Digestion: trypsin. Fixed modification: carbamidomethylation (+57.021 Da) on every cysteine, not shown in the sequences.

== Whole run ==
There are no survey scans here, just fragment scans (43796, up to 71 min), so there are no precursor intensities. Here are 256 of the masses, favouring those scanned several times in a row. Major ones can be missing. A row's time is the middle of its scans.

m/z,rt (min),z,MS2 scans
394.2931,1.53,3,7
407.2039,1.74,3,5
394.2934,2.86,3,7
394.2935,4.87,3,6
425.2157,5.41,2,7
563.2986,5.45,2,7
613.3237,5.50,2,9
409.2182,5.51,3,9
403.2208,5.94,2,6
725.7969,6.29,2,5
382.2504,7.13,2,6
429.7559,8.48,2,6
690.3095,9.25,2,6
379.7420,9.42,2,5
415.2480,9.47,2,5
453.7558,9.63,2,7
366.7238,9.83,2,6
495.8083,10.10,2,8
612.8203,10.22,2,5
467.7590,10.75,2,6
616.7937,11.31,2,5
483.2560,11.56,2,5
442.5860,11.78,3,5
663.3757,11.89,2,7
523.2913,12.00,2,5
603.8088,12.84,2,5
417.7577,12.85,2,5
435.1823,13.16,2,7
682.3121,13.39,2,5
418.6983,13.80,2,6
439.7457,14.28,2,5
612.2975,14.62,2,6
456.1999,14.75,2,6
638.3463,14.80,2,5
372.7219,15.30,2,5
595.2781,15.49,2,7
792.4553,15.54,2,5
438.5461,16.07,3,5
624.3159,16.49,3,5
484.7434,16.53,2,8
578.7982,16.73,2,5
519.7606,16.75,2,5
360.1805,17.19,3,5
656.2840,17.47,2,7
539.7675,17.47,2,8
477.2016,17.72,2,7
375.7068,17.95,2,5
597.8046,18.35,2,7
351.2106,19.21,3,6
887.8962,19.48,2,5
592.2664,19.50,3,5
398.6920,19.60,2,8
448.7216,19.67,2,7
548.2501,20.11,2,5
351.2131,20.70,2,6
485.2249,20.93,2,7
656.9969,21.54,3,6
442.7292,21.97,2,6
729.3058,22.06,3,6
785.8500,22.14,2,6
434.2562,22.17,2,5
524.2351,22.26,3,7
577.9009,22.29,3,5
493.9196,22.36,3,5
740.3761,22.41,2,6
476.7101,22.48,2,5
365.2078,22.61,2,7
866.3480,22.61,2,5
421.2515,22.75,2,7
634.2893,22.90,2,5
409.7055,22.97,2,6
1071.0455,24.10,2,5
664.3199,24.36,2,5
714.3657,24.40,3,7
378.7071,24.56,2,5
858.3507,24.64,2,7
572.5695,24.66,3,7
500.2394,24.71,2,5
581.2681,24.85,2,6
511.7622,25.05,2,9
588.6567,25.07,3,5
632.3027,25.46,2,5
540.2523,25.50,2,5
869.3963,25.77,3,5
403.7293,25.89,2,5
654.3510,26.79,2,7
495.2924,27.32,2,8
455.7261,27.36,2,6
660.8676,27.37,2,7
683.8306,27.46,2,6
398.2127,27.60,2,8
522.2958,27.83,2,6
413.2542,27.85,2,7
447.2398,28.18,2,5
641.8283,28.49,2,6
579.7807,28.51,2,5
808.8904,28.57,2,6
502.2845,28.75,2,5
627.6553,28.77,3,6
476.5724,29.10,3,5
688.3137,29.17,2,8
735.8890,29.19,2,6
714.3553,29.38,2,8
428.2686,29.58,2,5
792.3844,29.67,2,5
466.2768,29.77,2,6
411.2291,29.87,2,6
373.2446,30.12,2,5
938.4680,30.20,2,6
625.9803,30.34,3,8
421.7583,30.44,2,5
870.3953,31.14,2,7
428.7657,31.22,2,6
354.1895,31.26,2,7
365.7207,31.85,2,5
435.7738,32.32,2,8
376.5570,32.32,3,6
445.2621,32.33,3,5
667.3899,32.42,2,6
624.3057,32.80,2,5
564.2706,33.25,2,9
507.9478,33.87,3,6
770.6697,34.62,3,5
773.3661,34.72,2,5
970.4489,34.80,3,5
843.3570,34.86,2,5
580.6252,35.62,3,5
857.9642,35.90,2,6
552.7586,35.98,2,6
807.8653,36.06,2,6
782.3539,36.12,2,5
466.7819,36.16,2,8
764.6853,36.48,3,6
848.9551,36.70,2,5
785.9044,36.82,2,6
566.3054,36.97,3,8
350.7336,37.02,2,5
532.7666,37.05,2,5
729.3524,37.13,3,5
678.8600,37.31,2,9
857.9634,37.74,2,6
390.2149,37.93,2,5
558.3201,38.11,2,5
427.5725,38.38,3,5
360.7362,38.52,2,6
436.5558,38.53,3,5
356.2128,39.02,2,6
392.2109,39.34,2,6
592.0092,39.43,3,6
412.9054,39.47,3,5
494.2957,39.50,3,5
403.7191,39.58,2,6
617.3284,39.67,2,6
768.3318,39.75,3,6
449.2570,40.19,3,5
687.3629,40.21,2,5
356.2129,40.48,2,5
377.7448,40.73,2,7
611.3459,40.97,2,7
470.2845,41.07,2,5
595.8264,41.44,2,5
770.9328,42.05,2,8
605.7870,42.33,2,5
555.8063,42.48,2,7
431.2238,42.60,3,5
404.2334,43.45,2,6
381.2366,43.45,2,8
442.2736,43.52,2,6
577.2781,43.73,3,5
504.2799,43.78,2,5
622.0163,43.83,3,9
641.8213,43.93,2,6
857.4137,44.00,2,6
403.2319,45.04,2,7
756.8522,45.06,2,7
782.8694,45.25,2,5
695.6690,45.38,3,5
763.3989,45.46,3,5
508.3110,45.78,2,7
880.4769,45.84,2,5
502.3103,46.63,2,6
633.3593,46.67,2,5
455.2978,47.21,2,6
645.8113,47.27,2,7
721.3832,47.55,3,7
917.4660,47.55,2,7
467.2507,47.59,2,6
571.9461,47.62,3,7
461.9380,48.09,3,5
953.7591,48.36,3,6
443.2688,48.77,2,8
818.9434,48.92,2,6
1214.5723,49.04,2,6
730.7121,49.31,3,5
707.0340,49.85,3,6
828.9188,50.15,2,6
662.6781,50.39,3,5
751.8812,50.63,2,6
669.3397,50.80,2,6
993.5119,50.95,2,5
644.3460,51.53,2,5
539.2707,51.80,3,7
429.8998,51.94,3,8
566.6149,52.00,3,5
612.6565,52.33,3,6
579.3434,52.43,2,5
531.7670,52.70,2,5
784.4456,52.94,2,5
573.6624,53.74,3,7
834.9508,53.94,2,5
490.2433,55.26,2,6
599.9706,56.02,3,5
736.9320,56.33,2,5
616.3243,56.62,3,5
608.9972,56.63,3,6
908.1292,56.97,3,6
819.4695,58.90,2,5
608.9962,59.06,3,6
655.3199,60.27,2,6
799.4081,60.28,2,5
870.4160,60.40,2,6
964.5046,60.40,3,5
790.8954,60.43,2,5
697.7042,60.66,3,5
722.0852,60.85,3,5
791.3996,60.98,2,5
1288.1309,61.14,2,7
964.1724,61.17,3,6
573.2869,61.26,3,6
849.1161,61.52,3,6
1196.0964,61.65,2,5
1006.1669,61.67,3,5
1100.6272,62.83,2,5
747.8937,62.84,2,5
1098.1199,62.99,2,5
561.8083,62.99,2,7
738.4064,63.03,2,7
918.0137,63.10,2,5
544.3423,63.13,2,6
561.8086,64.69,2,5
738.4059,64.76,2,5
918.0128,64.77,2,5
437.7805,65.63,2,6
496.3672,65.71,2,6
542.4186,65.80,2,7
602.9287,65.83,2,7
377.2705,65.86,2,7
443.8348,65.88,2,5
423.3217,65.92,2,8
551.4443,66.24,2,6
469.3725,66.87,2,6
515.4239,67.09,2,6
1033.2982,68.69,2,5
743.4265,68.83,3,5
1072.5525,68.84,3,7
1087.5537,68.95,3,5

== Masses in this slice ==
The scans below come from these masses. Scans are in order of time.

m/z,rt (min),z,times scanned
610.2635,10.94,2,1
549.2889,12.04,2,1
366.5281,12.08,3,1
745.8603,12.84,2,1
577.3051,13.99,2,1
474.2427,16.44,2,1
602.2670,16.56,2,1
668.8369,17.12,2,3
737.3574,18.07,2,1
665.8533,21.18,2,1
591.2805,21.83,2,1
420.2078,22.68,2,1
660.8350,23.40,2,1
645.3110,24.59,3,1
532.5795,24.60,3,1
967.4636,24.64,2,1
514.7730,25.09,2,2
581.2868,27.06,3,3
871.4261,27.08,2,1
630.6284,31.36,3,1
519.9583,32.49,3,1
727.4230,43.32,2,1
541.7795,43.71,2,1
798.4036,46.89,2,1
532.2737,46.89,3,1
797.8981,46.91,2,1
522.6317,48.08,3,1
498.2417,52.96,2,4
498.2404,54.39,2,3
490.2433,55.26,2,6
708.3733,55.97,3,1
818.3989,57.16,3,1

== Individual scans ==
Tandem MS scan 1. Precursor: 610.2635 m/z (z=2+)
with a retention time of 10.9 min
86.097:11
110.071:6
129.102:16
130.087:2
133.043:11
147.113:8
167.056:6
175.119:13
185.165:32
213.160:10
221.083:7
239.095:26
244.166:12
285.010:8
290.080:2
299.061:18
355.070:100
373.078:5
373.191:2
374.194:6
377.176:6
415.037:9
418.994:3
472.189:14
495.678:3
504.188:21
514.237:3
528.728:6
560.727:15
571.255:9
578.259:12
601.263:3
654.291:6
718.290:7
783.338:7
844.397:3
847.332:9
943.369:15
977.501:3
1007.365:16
Peptide call: VLCEM[Oxidation]GHSDR - confident
Assigned peaks:
y(1) 175.119
y(3) 377.176
y(4) 514.237
y(5) 571.255
y(6) 718.290
y(7) 847.332
y(8) 1007.365
y(8) 2+ 504.188
y(9) 2+ 560.727
b(2) 213.160
b(3) 373.191
y(6)-CH4SO 654.291
y(7)-CH4SO 783.338
y(8)-CH4SO 943.369
y(8)-CH4SO 2+ 472.189
y(8)-NH3 2+ 495.678
y(9)-CH4SO 2+ 528.728
a(2) 185.165
precursor-H2O 2+ 601.263
immonium L/I 86.097
immonium H 110.071
immonium C(cam) 133.043

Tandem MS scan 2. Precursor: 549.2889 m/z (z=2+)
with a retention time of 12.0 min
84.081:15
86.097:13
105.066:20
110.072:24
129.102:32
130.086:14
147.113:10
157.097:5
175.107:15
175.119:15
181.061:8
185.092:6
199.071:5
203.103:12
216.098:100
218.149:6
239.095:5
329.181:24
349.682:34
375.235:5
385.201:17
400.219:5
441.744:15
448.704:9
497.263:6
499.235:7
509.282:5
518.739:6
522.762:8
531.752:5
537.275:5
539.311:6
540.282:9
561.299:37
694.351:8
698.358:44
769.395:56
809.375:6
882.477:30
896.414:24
Peptide call: SQIAHGETVR - confident
Assigned peaks:
y(1) 175.119
y(3) 375.235
y(5) 561.299
y(6) 698.358
y(6) 2+ 349.682
y(7) 769.395
y(7) 2+ 385.201
y(8) 882.477
y(8) 2+ 441.744
b(2) 216.098
b(3) 329.181
b(4) 400.219
b(5) 537.275
y(9)-NH3 2+ 497.263
b(2)-NH3 199.071
a(5) 509.282
precursor-H2O 2+ 540.282
immonium L/I 86.097
immonium H 110.072

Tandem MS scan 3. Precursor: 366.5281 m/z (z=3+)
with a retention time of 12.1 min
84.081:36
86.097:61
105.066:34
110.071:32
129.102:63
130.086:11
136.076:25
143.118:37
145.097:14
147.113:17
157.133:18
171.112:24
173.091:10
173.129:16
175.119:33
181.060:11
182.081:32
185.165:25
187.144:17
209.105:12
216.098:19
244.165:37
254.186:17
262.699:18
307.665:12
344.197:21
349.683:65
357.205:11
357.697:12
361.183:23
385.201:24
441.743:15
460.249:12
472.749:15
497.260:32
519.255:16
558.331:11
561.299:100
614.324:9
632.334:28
Same neutral mass as scan 2, at another charge and at about the same time. Shared peaks include scan 2's b(2), y(1), y(5), y(6) 2+, y(7) 2+ and y(8) 2+.
Peptide call: SQIAHGETVR - confident
Assigned peaks:
y(1) 175.119
y(5) 561.299
y(6) 2+ 349.683
y(7) 2+ 385.201
y(8) 2+ 441.743
b(2) 216.098
y(9)-NH3 2+ 497.260
immonium L/I 86.097
immonium H 110.071

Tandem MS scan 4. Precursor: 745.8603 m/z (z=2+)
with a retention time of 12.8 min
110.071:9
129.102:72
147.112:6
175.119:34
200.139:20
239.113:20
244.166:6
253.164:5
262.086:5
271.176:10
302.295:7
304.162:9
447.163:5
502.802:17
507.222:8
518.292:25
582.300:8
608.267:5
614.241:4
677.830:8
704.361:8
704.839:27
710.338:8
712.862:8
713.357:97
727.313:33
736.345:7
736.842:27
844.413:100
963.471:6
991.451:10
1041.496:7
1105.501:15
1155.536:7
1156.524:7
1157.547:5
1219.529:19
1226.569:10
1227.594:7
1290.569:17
Peptide call: AKANNM[Oxidation]PNDTIER via the M+1 peak - confident
Assigned peaks:
y(1) 175.119
y(2) 304.162
y(4) 518.292
y(7) 844.413
y(8) 991.451
y(9) 1105.501
y(10) 1219.529
y(11) 1290.569
b(2) 200.139
b(3) 271.176
y(9)-CH4SO 1041.496
y(10)-CH4SO 1155.536
y(11)-CH4SO 1226.569
b(3)-H2O 253.164
b(6)-CH4SO 582.300
precursor-CH4SO 2+ 713.357
precursor-H2O 2+ 736.345
precursor-NH3 2+ 736.842
int(NM[Oxidation]) 262.086
int(ANNM[Oxidation]) 447.163

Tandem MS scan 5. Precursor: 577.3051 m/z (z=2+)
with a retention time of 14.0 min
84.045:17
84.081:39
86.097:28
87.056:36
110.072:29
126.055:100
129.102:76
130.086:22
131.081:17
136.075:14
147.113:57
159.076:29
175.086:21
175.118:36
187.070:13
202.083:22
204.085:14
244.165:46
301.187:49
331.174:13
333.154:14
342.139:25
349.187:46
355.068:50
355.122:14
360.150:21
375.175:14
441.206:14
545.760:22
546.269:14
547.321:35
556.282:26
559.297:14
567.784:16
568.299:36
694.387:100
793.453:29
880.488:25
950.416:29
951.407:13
Peptide call: ASNSVFGNTKK via the M+1 peak - confident
Assigned peaks:
y(1) 147.113
y(5) 547.321
y(6) 694.387
y(7) 793.453
y(8) 880.488
b(2) 159.076
b(4) 360.150
y(1)-H2O 129.102
y(1)-NH3 130.086
b(4)-H2O 342.139
b(5)-H2O 441.206
a(2) 131.081
immonium K-NH3 84.081
immonium N 87.056

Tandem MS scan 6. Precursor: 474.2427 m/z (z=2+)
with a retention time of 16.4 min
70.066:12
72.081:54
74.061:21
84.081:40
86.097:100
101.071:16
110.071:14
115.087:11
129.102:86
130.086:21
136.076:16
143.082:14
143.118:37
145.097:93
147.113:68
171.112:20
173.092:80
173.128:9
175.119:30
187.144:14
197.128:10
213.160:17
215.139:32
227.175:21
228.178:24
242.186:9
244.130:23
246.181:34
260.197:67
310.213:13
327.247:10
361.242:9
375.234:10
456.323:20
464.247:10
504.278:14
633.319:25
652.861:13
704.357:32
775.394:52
Peptide call: TAAAEESIR - confident
Assigned peaks:
y(1) 175.119
y(3) 375.234
y(4) 504.278
y(5) 633.319
y(6) 704.357
y(7) 775.394
b(2) 173.092
b(3) 244.130
a(1) 74.061
a(2) 145.097
immonium L/I 86.097

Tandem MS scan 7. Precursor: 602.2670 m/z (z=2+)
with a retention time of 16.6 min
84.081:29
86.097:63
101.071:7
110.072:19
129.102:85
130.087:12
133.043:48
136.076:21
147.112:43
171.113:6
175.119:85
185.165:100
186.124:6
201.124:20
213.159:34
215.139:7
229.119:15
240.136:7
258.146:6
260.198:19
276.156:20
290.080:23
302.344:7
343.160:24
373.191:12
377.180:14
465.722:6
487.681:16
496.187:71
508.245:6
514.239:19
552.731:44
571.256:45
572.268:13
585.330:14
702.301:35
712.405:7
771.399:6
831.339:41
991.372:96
Compared with scan 1, the neutral mass is about 15.99 Da lighter. Recurring here: scan 1's b(2), b(3), y(1), y(3), y(4) and y(5). Shifted by that mass, divided by the ion's charge: that scan's y(6) to 702.301, y(7) to 831.339, y(8) to 991.372, y(8) 2+ to 496.187, y(9) 2+ to 552.731.
Peptide call: VLCEMGHSDR - confident
Assigned peaks:
y(1) 175.119
y(3) 377.180
y(4) 514.239
y(5) 571.256
y(6) 702.301
y(7) 831.339
y(8) 991.372
y(8) 2+ 496.187
y(9) 2+ 552.731
b(2) 213.159
b(3) 373.191
y(8)-NH3 2+ 487.681
a(2) 185.165
int(CE) 290.080
immonium L/I 86.097
immonium H 110.072
immonium C(cam) 133.043

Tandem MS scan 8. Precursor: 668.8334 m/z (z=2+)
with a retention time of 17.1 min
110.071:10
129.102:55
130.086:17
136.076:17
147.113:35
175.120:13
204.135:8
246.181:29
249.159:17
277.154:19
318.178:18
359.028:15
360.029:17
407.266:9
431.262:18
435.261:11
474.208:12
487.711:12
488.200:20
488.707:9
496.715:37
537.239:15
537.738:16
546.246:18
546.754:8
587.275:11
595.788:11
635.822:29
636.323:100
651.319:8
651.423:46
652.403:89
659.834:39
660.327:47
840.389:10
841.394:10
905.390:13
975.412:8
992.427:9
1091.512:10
Peptide call: LYVEHTAAAM[Oxidation]SK - possible
Assigned peaks:
y(1) 147.113
b(2) 277.154
b(11) 2+ 595.788
y(1)-H2O 129.102
y(1)-NH3 130.086
a(2) 249.159
precursor-H2O 2+ 659.834
precursor-NH3 2+ 660.327
immonium H 110.071
immonium Y 136.076

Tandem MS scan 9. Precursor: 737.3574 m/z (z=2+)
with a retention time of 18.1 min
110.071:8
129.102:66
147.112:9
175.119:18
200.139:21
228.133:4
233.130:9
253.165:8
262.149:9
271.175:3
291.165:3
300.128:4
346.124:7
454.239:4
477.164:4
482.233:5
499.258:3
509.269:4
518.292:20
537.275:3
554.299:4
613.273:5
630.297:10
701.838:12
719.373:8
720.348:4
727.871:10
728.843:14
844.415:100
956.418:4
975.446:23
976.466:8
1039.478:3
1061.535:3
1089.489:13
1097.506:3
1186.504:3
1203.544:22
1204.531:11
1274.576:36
Peptide call: AKANNMPNDTIER - confident
Assigned peaks:
y(1) 175.119
y(4) 518.292
y(7) 844.415
y(8) 975.446
y(9) 1089.489
y(10) 1203.544
y(11) 1274.576
y(12) 2+ 701.838
b(2) 200.139
b(3) 271.175
b(5) 499.258
b(6) 630.297
b(9) 956.418
y(10)-NH3 1186.504
b(3)-H2O 253.165
b(5)-NH3 482.233
b(6)-NH3 613.273
b(10)-H2O 1039.478
precursor-NH3 2+ 728.843
int(ANN) 300.128

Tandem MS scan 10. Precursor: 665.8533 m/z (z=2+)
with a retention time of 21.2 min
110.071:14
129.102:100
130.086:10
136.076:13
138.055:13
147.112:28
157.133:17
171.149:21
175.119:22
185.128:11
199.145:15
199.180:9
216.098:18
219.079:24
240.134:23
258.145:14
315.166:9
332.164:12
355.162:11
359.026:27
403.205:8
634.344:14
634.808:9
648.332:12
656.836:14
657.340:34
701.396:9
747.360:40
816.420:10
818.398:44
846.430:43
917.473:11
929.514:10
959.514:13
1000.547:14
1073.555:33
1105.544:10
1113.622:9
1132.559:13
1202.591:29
Peptide call: KENLVNEEVTR - confident
Assigned peaks:
y(1) 175.119
y(6) 747.360
y(7) 846.430
y(8) 959.514
y(9) 1073.555
y(10) 1202.591
b(2) 258.145
b(2)-H2O 240.134
b(3)-NH3 355.162
precursor-NH3 2+ 657.340

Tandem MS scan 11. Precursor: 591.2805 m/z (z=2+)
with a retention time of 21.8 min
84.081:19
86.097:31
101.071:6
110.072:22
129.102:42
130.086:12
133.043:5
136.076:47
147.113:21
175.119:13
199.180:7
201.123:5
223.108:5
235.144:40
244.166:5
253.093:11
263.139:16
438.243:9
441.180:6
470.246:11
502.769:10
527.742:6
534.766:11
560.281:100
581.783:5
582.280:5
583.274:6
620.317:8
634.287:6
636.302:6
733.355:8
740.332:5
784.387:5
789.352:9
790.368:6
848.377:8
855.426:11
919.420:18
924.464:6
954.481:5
Peptide call: QSTDIAM[Oxidation]GVDK via the M+1 peak - possible
Assigned peaks:
y(1) 147.113
y(6) 636.302
b(9) 919.420
y(1)-H2O 129.102
y(1)-NH3 130.086
b(9)-CH4SO 855.426
a(1) 101.071
precursor-H2O 2+ 581.783
immonium K-NH3 84.081
immonium L/I 86.097
precursor-H2O 2+ isotope 582.280

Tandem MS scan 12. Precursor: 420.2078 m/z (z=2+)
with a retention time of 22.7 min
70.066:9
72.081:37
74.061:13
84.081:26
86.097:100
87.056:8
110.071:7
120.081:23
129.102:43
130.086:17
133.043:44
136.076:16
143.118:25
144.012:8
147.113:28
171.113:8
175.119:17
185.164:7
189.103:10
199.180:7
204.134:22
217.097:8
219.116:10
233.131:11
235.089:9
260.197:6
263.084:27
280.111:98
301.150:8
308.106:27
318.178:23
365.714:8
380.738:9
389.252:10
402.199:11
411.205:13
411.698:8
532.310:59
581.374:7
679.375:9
Peptide call: CFITNGK - probable
Assigned peaks:
y(1) 147.113
y(2) 204.134
y(3) 318.178
y(5) 532.310
y(6) 679.375
b(2) 308.106
y(1)-H2O 129.102
y(1)-NH3 130.086
y(3)-NH3 301.150
y(4)-NH3 402.199
a(1) 133.043
a(2) 280.111
precursor-H2O 2+ 411.205
precursor-NH3 2+ 411.698
immonium T 74.061
immonium K-NH3 84.081
immonium L/I 86.097
immonium N 87.056
immonium F 120.081

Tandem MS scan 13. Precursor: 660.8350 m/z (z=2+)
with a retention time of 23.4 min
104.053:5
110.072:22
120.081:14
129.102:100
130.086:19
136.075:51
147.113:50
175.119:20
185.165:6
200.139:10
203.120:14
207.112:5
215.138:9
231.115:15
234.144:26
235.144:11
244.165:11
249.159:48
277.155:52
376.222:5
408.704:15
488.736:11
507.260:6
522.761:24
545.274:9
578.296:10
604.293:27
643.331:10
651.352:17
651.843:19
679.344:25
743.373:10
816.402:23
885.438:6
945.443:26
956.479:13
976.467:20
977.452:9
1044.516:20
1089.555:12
Peptide call: LYVEHTAAAMSK - confident
Assigned peaks:
y(1) 147.113
y(2) 234.144
y(5) 507.260
y(6) 578.296
y(7) 679.344
y(8) 816.402
y(8) 2+ 408.704
y(9) 945.443
y(10) 1044.516
y(10) 2+ 522.761
y(11) 2+ 604.293
b(2) 277.155
b(3) 376.222
b(6) 743.373
b(8) 885.438
b(9) 956.479
y(1)-H2O 129.102
y(1)-NH3 130.086
a(2) 249.159
immonium M 104.053
immonium H 110.072
immonium Y 136.075

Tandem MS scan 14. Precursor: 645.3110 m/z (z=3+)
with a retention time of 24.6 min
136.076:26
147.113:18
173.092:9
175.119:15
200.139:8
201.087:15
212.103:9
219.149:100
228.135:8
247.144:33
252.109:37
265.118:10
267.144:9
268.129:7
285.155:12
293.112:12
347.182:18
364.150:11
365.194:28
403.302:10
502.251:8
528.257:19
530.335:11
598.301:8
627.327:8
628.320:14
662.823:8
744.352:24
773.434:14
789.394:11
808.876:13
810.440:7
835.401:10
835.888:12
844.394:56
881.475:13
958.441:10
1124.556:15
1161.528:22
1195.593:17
Peptide call: FVAEYEANEAEYDKKK - confident
Assigned peaks:
y(1) 147.113
y(3) 403.302
y(6) 810.440
y(7) 881.475
y(9) 1124.556
y(10) 1195.593
y(10) 2+ 598.301
y(11) 2+ 662.823
y(12) 2+ 744.352
y(13) 2+ 808.876
y(14) 2+ 844.394
b(2) 247.144
y(14)-NH3 2+ 835.888
a(2) 219.149
int(AE-CO) 173.092
int(AE) 201.087
int(EY-CO) 265.118
int(EY) 293.112
int(AEY) 364.150
immonium Y 136.076

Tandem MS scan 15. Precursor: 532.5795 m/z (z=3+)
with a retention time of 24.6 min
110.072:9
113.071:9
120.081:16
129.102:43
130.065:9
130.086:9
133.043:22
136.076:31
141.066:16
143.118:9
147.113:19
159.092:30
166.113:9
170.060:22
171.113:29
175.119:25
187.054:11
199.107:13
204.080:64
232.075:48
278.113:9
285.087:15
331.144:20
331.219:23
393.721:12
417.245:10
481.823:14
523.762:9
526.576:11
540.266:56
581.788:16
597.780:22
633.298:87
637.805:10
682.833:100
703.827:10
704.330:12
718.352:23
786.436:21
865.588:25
Peptide call: CAVADSCSVSLDRR - confident
Assigned peaks:
y(1) 175.119
y(2) 331.219
y(2) 2+ 166.113
y(9) 2+ 540.266
y(10) 2+ 597.780
y(11) 2+ 633.298
y(12) 2+ 682.833
y(13) 2+ 718.352
b(2) 232.075
b(3) 331.144
a(1) 133.043
a(2) 204.080
precursor-H2O 3+ 526.576
int(AV-CO) 143.118
int(AV) 171.113

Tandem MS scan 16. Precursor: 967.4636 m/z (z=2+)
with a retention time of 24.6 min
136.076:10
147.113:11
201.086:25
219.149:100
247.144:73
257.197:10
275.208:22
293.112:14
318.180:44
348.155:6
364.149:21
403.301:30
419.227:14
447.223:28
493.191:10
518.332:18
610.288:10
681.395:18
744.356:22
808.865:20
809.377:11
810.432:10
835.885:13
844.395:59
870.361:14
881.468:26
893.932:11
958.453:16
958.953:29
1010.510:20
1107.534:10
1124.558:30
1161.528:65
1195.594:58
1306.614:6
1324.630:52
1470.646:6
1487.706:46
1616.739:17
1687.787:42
The same neutral mass as scan 14, in a different charge state and at about the same time. Shared peaks include scan 14's y(3), y(6), y(7), y(9), y(10), y(12) 2+, y(13) 2+ and y(14) 2+.
Peptide call: FVAEYEANEAEYDKKK - confident
Assigned peaks:
y(1) 147.113
y(2) 275.208
y(3) 403.301
y(4) 518.332
y(5) 681.395
y(6) 810.432
y(7) 881.468
y(8) 1010.510
y(9) 1124.558
y(10) 1195.594
y(11) 1324.630
y(12) 1487.706
y(12) 2+ 744.356
y(13) 1616.739
y(13) 2+ 808.865
y(14) 1687.787
y(14) 2+ 844.395
y(15) 2+ 893.932
b(2) 247.144
b(3) 318.180
b(4) 447.223
b(5) 610.288
y(2)-H2O 257.197
y(9)-NH3 1107.534
y(11)-H2O 1306.614
y(12)-NH3 1470.646
y(14)-NH3 2+ 835.885
a(2) 219.149
a(4) 419.227
precursor-H2O 2+ 958.453
precursor-NH3 2+ 958.953
int(AE) 201.086
int(EY) 293.112
int(AEY) 364.149
int(AEYE) 493.191
immonium Y 136.076

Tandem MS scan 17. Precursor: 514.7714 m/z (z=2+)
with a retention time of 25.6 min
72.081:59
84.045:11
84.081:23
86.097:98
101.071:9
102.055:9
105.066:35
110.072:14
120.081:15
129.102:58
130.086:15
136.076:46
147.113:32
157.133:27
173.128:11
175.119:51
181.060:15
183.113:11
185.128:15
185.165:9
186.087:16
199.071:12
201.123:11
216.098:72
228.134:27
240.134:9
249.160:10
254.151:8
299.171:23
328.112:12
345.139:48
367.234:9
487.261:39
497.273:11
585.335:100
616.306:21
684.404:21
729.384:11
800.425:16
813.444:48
Peptide call: SQEVPEAIR - confident
Assigned peaks:
y(1) 175.119
y(5) 585.335
y(6) 684.404
y(7) 813.444
b(2) 216.098
b(3) 345.139
b(2)-NH3 199.071
b(3)-NH3 328.112
int(AI-CO) 157.133
int(AI) 185.128
immonium V 72.081
immonium E-H2O 84.045
immonium L/I 86.097
immonium Q 101.071
immonium E 102.055

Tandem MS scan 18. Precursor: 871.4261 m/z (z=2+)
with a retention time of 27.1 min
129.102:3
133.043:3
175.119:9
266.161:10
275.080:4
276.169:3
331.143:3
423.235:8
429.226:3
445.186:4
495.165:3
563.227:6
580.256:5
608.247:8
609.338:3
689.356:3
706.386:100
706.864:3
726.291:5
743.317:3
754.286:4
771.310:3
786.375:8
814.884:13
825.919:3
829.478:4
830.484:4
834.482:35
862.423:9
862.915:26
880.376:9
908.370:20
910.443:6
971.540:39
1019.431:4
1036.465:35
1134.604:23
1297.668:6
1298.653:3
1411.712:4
Peptide call: LGCNYYHKPSVFTR - confident
Assigned peaks:
y(1) 175.119
y(2) 276.169
y(3) 423.235
y(5) 609.338
y(6) 706.386
y(7) 834.482
y(8) 971.540
y(9) 1134.604
y(10) 1297.668
y(11) 1411.712
y(12) 2+ 786.375
y(13) 2+ 814.884
b(3) 331.143
b(4) 445.186
b(5) 608.247
b(6) 771.310
b(7) 908.370
b(8) 1036.465
y(6)-NH3 689.356
b(6)-NH3 754.286
b(8)-NH3 1019.431
a(5) 580.256
a(6) 743.317
a(7) 880.376
precursor-H2O 2+ 862.423
precursor-NH3 2+ 862.915
int(HK) 266.161
int(CN) 275.080
int(YHK) 429.226
int(GCNY) 495.165
immonium C(cam) 133.043

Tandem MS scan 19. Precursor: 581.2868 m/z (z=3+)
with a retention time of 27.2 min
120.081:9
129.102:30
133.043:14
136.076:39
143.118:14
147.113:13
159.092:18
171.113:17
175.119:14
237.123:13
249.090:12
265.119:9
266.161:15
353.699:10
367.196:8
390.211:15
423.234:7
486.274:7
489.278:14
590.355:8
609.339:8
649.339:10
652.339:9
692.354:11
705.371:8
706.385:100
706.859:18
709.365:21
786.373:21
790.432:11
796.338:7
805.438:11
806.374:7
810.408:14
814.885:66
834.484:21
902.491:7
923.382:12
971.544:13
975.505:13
The same neutral mass as scan 18, in a different charge state and at about the same time. Shared peaks include scan 18's y(1), y(3), y(5), y(6), y(7), y(8), y(12) 2+ and y(13) 2+.
Peptide call: LGCNYYHKPSVFTR - confident
Assigned peaks:
y(1) 175.119
y(3) 423.234
y(5) 609.339
y(6) 706.385
y(6) 2+ 353.699
y(7) 834.484
y(8) 971.544
y(8) 2+ 486.274
y(10) 2+ 649.339
y(12) 2+ 786.373
y(13) 2+ 814.885
b(2) 171.113
y(13)-NH3 2+ 806.374
a(2) 143.118
int(HK) 266.161
immonium F 120.081
immonium C(cam) 133.043
immonium Y 136.076

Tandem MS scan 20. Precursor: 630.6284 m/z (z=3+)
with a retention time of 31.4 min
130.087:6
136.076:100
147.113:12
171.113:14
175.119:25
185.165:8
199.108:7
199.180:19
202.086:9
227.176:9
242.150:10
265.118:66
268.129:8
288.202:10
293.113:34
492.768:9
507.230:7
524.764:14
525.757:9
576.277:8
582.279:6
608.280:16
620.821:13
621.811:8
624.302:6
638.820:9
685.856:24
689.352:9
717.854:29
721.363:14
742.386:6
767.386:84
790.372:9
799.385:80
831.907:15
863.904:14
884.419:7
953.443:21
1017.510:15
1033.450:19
Peptide call: YEYGTLDNM[Oxidation]REVVER - confident
Assigned peaks:
y(1) 175.119
y(8) 2+ 524.764
y(9) 2+ 582.279
y(10) 2+ 638.820
y(12) 2+ 717.854
y(13) 2+ 799.385
y(14) 2+ 863.904
y(14) 3+ 576.277
b(2) 293.113
y(8)-CH4SO 2+ 492.768
y(12)-CH4SO 2+ 685.856
y(13)-CH4SO 2+ 767.386
y(14)-CH4SO 2+ 831.907
a(2) 265.118
immonium Y 136.076

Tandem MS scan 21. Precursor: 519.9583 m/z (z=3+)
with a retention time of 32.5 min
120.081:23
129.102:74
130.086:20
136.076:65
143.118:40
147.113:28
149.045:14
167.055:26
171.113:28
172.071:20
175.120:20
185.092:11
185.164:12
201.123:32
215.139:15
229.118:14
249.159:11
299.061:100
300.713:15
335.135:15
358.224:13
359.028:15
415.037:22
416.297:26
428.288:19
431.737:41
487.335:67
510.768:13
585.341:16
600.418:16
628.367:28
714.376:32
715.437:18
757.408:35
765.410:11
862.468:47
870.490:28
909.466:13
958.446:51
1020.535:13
Peptide call: no peptide assigned

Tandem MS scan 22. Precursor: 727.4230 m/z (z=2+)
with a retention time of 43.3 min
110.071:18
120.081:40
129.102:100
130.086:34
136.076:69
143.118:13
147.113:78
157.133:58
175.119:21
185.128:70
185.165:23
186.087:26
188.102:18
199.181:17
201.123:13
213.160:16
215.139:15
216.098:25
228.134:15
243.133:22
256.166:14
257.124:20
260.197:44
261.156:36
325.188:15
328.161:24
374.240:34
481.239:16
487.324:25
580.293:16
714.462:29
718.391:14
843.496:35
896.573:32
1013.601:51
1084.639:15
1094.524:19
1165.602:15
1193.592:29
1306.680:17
Peptide call: IAANAGLEGAVIINK - confident
Assigned peaks:
y(1) 147.113
y(2) 261.156
y(3) 374.240
y(4) 487.324
y(8) 843.496
y(10) 1013.601
y(11) 1084.639
b(2) 185.128
b(3) 256.166
y(1)-H2O 129.102
y(1)-NH3 130.086
b(6)-NH3 481.239
a(2) 157.133
int(VI-CO) 185.165
int(AN) 186.087
int(VI) 213.160
int(LE-CO) 215.139
int(IN) 228.134
int(LE) 243.133
int(AAN) 257.124
int(AANA) 328.161

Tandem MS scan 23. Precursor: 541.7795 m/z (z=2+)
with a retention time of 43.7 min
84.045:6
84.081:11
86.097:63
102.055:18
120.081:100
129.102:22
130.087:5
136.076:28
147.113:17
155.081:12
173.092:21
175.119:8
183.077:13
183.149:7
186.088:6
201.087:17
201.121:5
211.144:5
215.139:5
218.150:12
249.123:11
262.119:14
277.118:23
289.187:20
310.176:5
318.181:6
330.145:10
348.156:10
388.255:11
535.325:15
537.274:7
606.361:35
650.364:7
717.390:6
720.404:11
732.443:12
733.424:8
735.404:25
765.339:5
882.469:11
Peptide call: EAFEAFVAAK - confident
Assigned peaks:
y(1) 147.113
y(2) 218.150
y(3) 289.187
y(4) 388.255
y(5) 535.325
y(6) 606.361
y(7) 735.404
y(8) 882.469
b(2) 201.087
b(3) 348.156
y(1)-H2O 129.102
y(1)-NH3 130.087
y(2)-NH3 201.121
y(7)-H2O 717.390
b(2)-H2O 183.077
b(3)-H2O 330.145
a(1) 102.055
a(2) 173.092
int(FE-CO) 249.123
int(FE) 277.118
int(AFV) 318.181
immonium E-H2O 84.045
immonium K-NH3 84.081
immonium F 120.081

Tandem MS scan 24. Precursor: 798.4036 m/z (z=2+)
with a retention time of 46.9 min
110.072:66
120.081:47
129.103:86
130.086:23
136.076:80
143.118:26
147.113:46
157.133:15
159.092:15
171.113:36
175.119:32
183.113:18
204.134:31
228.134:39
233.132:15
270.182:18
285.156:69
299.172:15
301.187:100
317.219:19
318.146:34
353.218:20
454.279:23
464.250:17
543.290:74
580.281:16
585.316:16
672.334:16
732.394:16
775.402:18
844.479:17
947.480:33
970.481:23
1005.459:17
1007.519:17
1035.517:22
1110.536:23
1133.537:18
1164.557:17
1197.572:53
Peptide call: LNGLSYSQFMHGLK via the M+1 peak - confident
Assigned peaks:
y(1) 147.113
y(3) 317.219
y(4) 454.279
y(5) 585.316
y(6) 732.394
y(8) 947.480
y(9) 1110.536
y(10) 1197.572
b(2) 228.134
b(3) 285.156
y(1)-H2O 129.103
y(1)-NH3 130.086
int(GL-CO) 143.118
int(GL) 171.113
immonium H 110.072
immonium F 120.081
immonium Y 136.076

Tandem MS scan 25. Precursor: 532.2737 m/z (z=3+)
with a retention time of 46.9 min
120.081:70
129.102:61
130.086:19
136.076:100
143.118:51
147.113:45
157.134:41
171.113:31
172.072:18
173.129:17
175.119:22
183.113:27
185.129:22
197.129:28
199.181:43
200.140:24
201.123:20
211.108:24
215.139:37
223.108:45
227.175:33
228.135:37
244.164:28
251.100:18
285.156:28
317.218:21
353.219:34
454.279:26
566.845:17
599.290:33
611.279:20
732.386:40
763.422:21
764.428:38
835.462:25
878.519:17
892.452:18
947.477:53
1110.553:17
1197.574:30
Peptide call: LNGLSYSQFMHGLK - confident
Assigned peaks:
y(1) 147.113
y(3) 317.218
y(4) 454.279
y(6) 732.386
y(8) 947.477
y(10) 1197.574
y(10) 2+ 599.290
b(2) 228.135
b(3) 285.156
y(1)-H2O 129.102
y(1)-NH3 130.086
b(2)-NH3 211.108
a(2) 200.140
int(GL-CO) 143.118
int(GL) 171.113
int(NG) 172.072
int(LS-CO) 173.129
int(LS-H2O) 183.113
int(LS) 201.123
int(SY-CO) 223.108
int(SY) 251.100
immonium F 120.081
immonium Y 136.076

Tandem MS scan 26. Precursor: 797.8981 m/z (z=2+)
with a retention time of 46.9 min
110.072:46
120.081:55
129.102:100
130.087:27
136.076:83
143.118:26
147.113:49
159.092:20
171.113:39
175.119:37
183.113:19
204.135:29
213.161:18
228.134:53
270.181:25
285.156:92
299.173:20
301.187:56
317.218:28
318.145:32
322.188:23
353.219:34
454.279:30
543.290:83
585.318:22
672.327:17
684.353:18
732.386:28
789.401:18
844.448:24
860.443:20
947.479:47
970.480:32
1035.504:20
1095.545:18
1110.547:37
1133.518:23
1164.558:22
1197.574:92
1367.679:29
Same neutral mass as scan 25, in a different charge state and at about the same time. Recurring here: that scan's b(2), b(3), y(1), y(3), y(4), y(6), y(8) and y(10).
Peptide call: LNGLSYSQFMHGLK - probable
Assigned peaks:
y(1) 147.113
y(3) 317.218
y(4) 454.279
y(5) 585.318
y(6) 732.386
y(7) 860.443
y(8) 947.479
y(9) 1110.547
y(10) 1197.574
y(12) 1367.679
b(2) 228.134
b(3) 285.156
y(1)-H2O 129.102
y(1)-NH3 130.087
precursor-NH3 2+ 789.401
int(GL-CO) 143.118
int(GL) 171.113
immonium H 110.072
immonium F 120.081
immonium Y 136.076

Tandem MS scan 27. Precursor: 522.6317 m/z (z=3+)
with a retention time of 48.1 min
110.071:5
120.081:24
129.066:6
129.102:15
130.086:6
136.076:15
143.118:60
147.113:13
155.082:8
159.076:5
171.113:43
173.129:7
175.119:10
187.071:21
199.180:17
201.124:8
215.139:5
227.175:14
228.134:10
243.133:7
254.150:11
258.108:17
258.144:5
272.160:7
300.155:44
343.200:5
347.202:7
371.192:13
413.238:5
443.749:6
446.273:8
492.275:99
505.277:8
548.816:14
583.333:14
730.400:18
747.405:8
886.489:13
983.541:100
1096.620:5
Peptide call: VAGELLPGVFHVSAR[Methyl] - possible
Assigned peaks:
y(3) 347.202
y(4) 446.273
y(5) 583.333
y(6) 730.400
y(8) 886.489
y(8) 2+ 443.749
y(9) 2+ 492.275
y(10) 1096.620
y(10) 2+ 548.816
b(2) 171.113
b(3) 228.134
a(2) 143.118
int(AG) 129.066
int(PG) 155.082
int(SA) 159.076
int(GE) 187.071
int(LL-CO) 199.180
int(EL-CO) 215.139
int(LL) 227.175
int(EL) 243.133
int(PGV) 254.150
int(AGE) 258.108
int(VSA) 258.144
int(GEL) 300.155
int(AGEL) 371.192
int(GELL) 413.238
immonium H 110.071
immonium F 120.081

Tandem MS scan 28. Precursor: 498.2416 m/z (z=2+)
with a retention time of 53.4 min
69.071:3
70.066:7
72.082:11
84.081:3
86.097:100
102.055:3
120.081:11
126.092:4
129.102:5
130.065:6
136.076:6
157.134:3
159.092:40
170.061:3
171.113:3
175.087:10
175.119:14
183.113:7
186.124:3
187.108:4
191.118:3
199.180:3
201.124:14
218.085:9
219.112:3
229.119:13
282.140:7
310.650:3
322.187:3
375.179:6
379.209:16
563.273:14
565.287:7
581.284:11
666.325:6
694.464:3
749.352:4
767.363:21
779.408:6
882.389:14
Peptide call: IDWW[Oxidation]GFR - possible; else IDW[Oxidation]WGFR - unlikely
These differ only in where the modification sits.
Assigned peaks (top candidate):
y(1) 175.119
y(2) 322.187
y(3) 379.209
y(4) 581.284
y(5) 767.363
y(6) 882.389
b(2) 229.119
y(4)-H2O 563.273
a(2) 201.124
immonium L/I 86.097
immonium F 120.081
immonium W 159.092

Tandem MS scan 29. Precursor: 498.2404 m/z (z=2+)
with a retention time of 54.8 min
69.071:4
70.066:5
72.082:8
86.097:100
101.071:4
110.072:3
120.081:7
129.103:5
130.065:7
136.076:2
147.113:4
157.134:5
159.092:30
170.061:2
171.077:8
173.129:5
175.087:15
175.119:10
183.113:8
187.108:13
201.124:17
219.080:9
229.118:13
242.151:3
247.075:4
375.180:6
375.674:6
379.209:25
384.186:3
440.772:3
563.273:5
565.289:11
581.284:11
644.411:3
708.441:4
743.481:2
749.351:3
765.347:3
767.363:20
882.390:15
Peptide call: IDWW[Oxidation]GFR - possible; else IDW[Oxidation]WGFR - unlikely
These differ only in where the modification sits.
Assigned peaks (top candidate):
y(1) 175.119
y(3) 379.209
y(4) 581.284
y(5) 767.363
y(5) 2+ 384.186
y(6) 882.390
b(2) 229.118
y(4)-H2O 563.273
y(5)-NH3 2+ 375.674
a(2) 201.124
immonium L/I 86.097
immonium F 120.081
immonium W 159.092

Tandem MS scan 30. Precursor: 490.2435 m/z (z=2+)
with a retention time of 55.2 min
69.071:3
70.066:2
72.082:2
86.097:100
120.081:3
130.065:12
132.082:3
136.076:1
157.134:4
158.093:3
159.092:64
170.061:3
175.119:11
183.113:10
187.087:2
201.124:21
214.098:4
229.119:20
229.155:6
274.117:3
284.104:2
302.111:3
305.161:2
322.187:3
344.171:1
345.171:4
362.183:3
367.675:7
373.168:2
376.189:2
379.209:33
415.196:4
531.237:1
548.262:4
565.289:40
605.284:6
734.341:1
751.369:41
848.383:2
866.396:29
Peptide call: IDWWGFR - confident
Assigned peaks:
y(1) 175.119
y(2) 322.187
y(3) 379.209
y(4) 565.289
y(5) 751.369
y(5) 2+ 376.189
y(6) 866.396
b(2) 229.119
b(3) 415.196
y(1)-NH3 158.093
y(2)-NH3 305.161
y(3)-NH3 362.183
y(4)-NH3 548.262
y(5)-NH3 734.341
y(5)-NH3 2+ 367.675
y(6)-H2O 848.383
a(2) 201.124
int(WW-CO) 345.171
int(WW) 373.168
immonium L/I 86.097
immonium F 120.081
immonium W 159.092

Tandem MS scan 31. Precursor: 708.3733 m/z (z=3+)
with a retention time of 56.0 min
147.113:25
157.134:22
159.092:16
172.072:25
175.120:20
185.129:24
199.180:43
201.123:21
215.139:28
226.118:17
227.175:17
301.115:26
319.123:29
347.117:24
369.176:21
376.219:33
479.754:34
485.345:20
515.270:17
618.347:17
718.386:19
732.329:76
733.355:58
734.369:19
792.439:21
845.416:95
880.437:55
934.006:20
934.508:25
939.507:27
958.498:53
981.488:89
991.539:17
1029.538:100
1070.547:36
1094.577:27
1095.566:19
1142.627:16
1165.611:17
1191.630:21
Peptide call: YRPEADILAITFDELTQK - confident
Assigned peaks:
y(1) 147.113
y(3) 376.219
y(5) 618.347
y(7) 880.437
y(8) 981.488
y(9) 1094.577
y(10) 1165.611
b(6) 732.329
b(7) 845.416
b(8) 958.498
b(8) 2+ 479.754
b(9) 1029.538
b(9) 2+ 515.270
b(10) 1142.627
int(LA-CO) 157.134
int(LA) 185.129
int(IL-CO) 199.180
int(IT) 215.139
int(IL) 227.175

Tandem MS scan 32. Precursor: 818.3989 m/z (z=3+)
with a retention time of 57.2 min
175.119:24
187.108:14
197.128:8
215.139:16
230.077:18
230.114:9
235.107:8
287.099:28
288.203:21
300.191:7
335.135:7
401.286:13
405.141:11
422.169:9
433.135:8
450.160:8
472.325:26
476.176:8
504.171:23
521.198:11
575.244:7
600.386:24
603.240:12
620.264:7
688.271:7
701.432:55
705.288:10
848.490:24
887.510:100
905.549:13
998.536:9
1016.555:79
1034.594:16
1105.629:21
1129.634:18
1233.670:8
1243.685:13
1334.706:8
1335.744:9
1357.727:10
Peptide call: DNGYAVGGFNTNNLEWTQAILR - confident
Assigned peaks:
y(1) 175.119
y(2) 288.203
y(3) 401.286
y(4) 472.325
y(5) 600.386
y(6) 701.432
y(7) 887.510
y(8) 1016.555
y(9) 1129.634
y(10) 1243.685
y(11) 1357.727
b(2) 230.077
b(3) 287.099
b(4) 450.160
b(5) 521.198
b(6) 620.264
y(8)-H2O 998.536
b(4)-NH3 433.135
b(5)-NH3 504.171
b(6)-NH3 603.240
a(4) 422.169
int(TQ) 230.114
int(YA) 235.107
int(NGY) 335.135

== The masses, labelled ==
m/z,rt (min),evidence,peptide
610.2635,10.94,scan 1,VLCEM[Oxidation]GHSDR
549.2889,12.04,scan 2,SQIAHGETVR
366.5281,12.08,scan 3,SQIAHGETVR
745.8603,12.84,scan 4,AKANNM[Oxidation]PNDTIER via the M+1 peak
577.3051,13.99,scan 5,ASNSVFGNTKK via the M+1 peak
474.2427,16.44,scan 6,TAAAEESIR
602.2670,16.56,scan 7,VLCEMGHSDR
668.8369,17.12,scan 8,LYVEHTAAAM[Oxidation]SK (uncertain)
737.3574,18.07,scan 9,AKANNMPNDTIER
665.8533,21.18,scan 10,KENLVNEEVTR
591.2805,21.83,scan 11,QSTDIAM[Oxidation]GVDK via the M+1 peak (uncertain)
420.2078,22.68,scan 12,CFITNGK
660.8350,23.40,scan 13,LYVEHTAAAMSK
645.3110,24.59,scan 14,FVAEYEANEAEYDKKK
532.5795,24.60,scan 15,CAVADSCSVSLDRR
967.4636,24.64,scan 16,FVAEYEANEAEYDKKK
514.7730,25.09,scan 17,SQEVPEAIR
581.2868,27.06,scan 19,LGCNYYHKPSVFTR
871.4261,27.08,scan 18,LGCNYYHKPSVFTR
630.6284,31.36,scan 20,YEYGTLDNM[Oxidation]REVVER
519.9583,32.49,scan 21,not assigned
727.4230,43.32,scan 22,IAANAGLEGAVIINK
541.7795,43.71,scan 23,EAFEAFVAAK
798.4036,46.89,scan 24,LNGLSYSQFMHGLK via the M+1 peak
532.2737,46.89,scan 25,LNGLSYSQFMHGLK
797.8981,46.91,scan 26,LNGLSYSQFMHGLK
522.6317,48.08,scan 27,VAGELLPGVFHVSAR[Methyl] (uncertain)
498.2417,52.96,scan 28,IDWW[Oxidation]GFR (only a guess)
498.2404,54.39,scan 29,IDWW[Oxidation]GFR (uncertain)
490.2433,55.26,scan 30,IDWWGFR
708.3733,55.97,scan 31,YRPEADILAITFDELTQK
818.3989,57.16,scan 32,DNGYAVGGFNTNNLEWTQAILR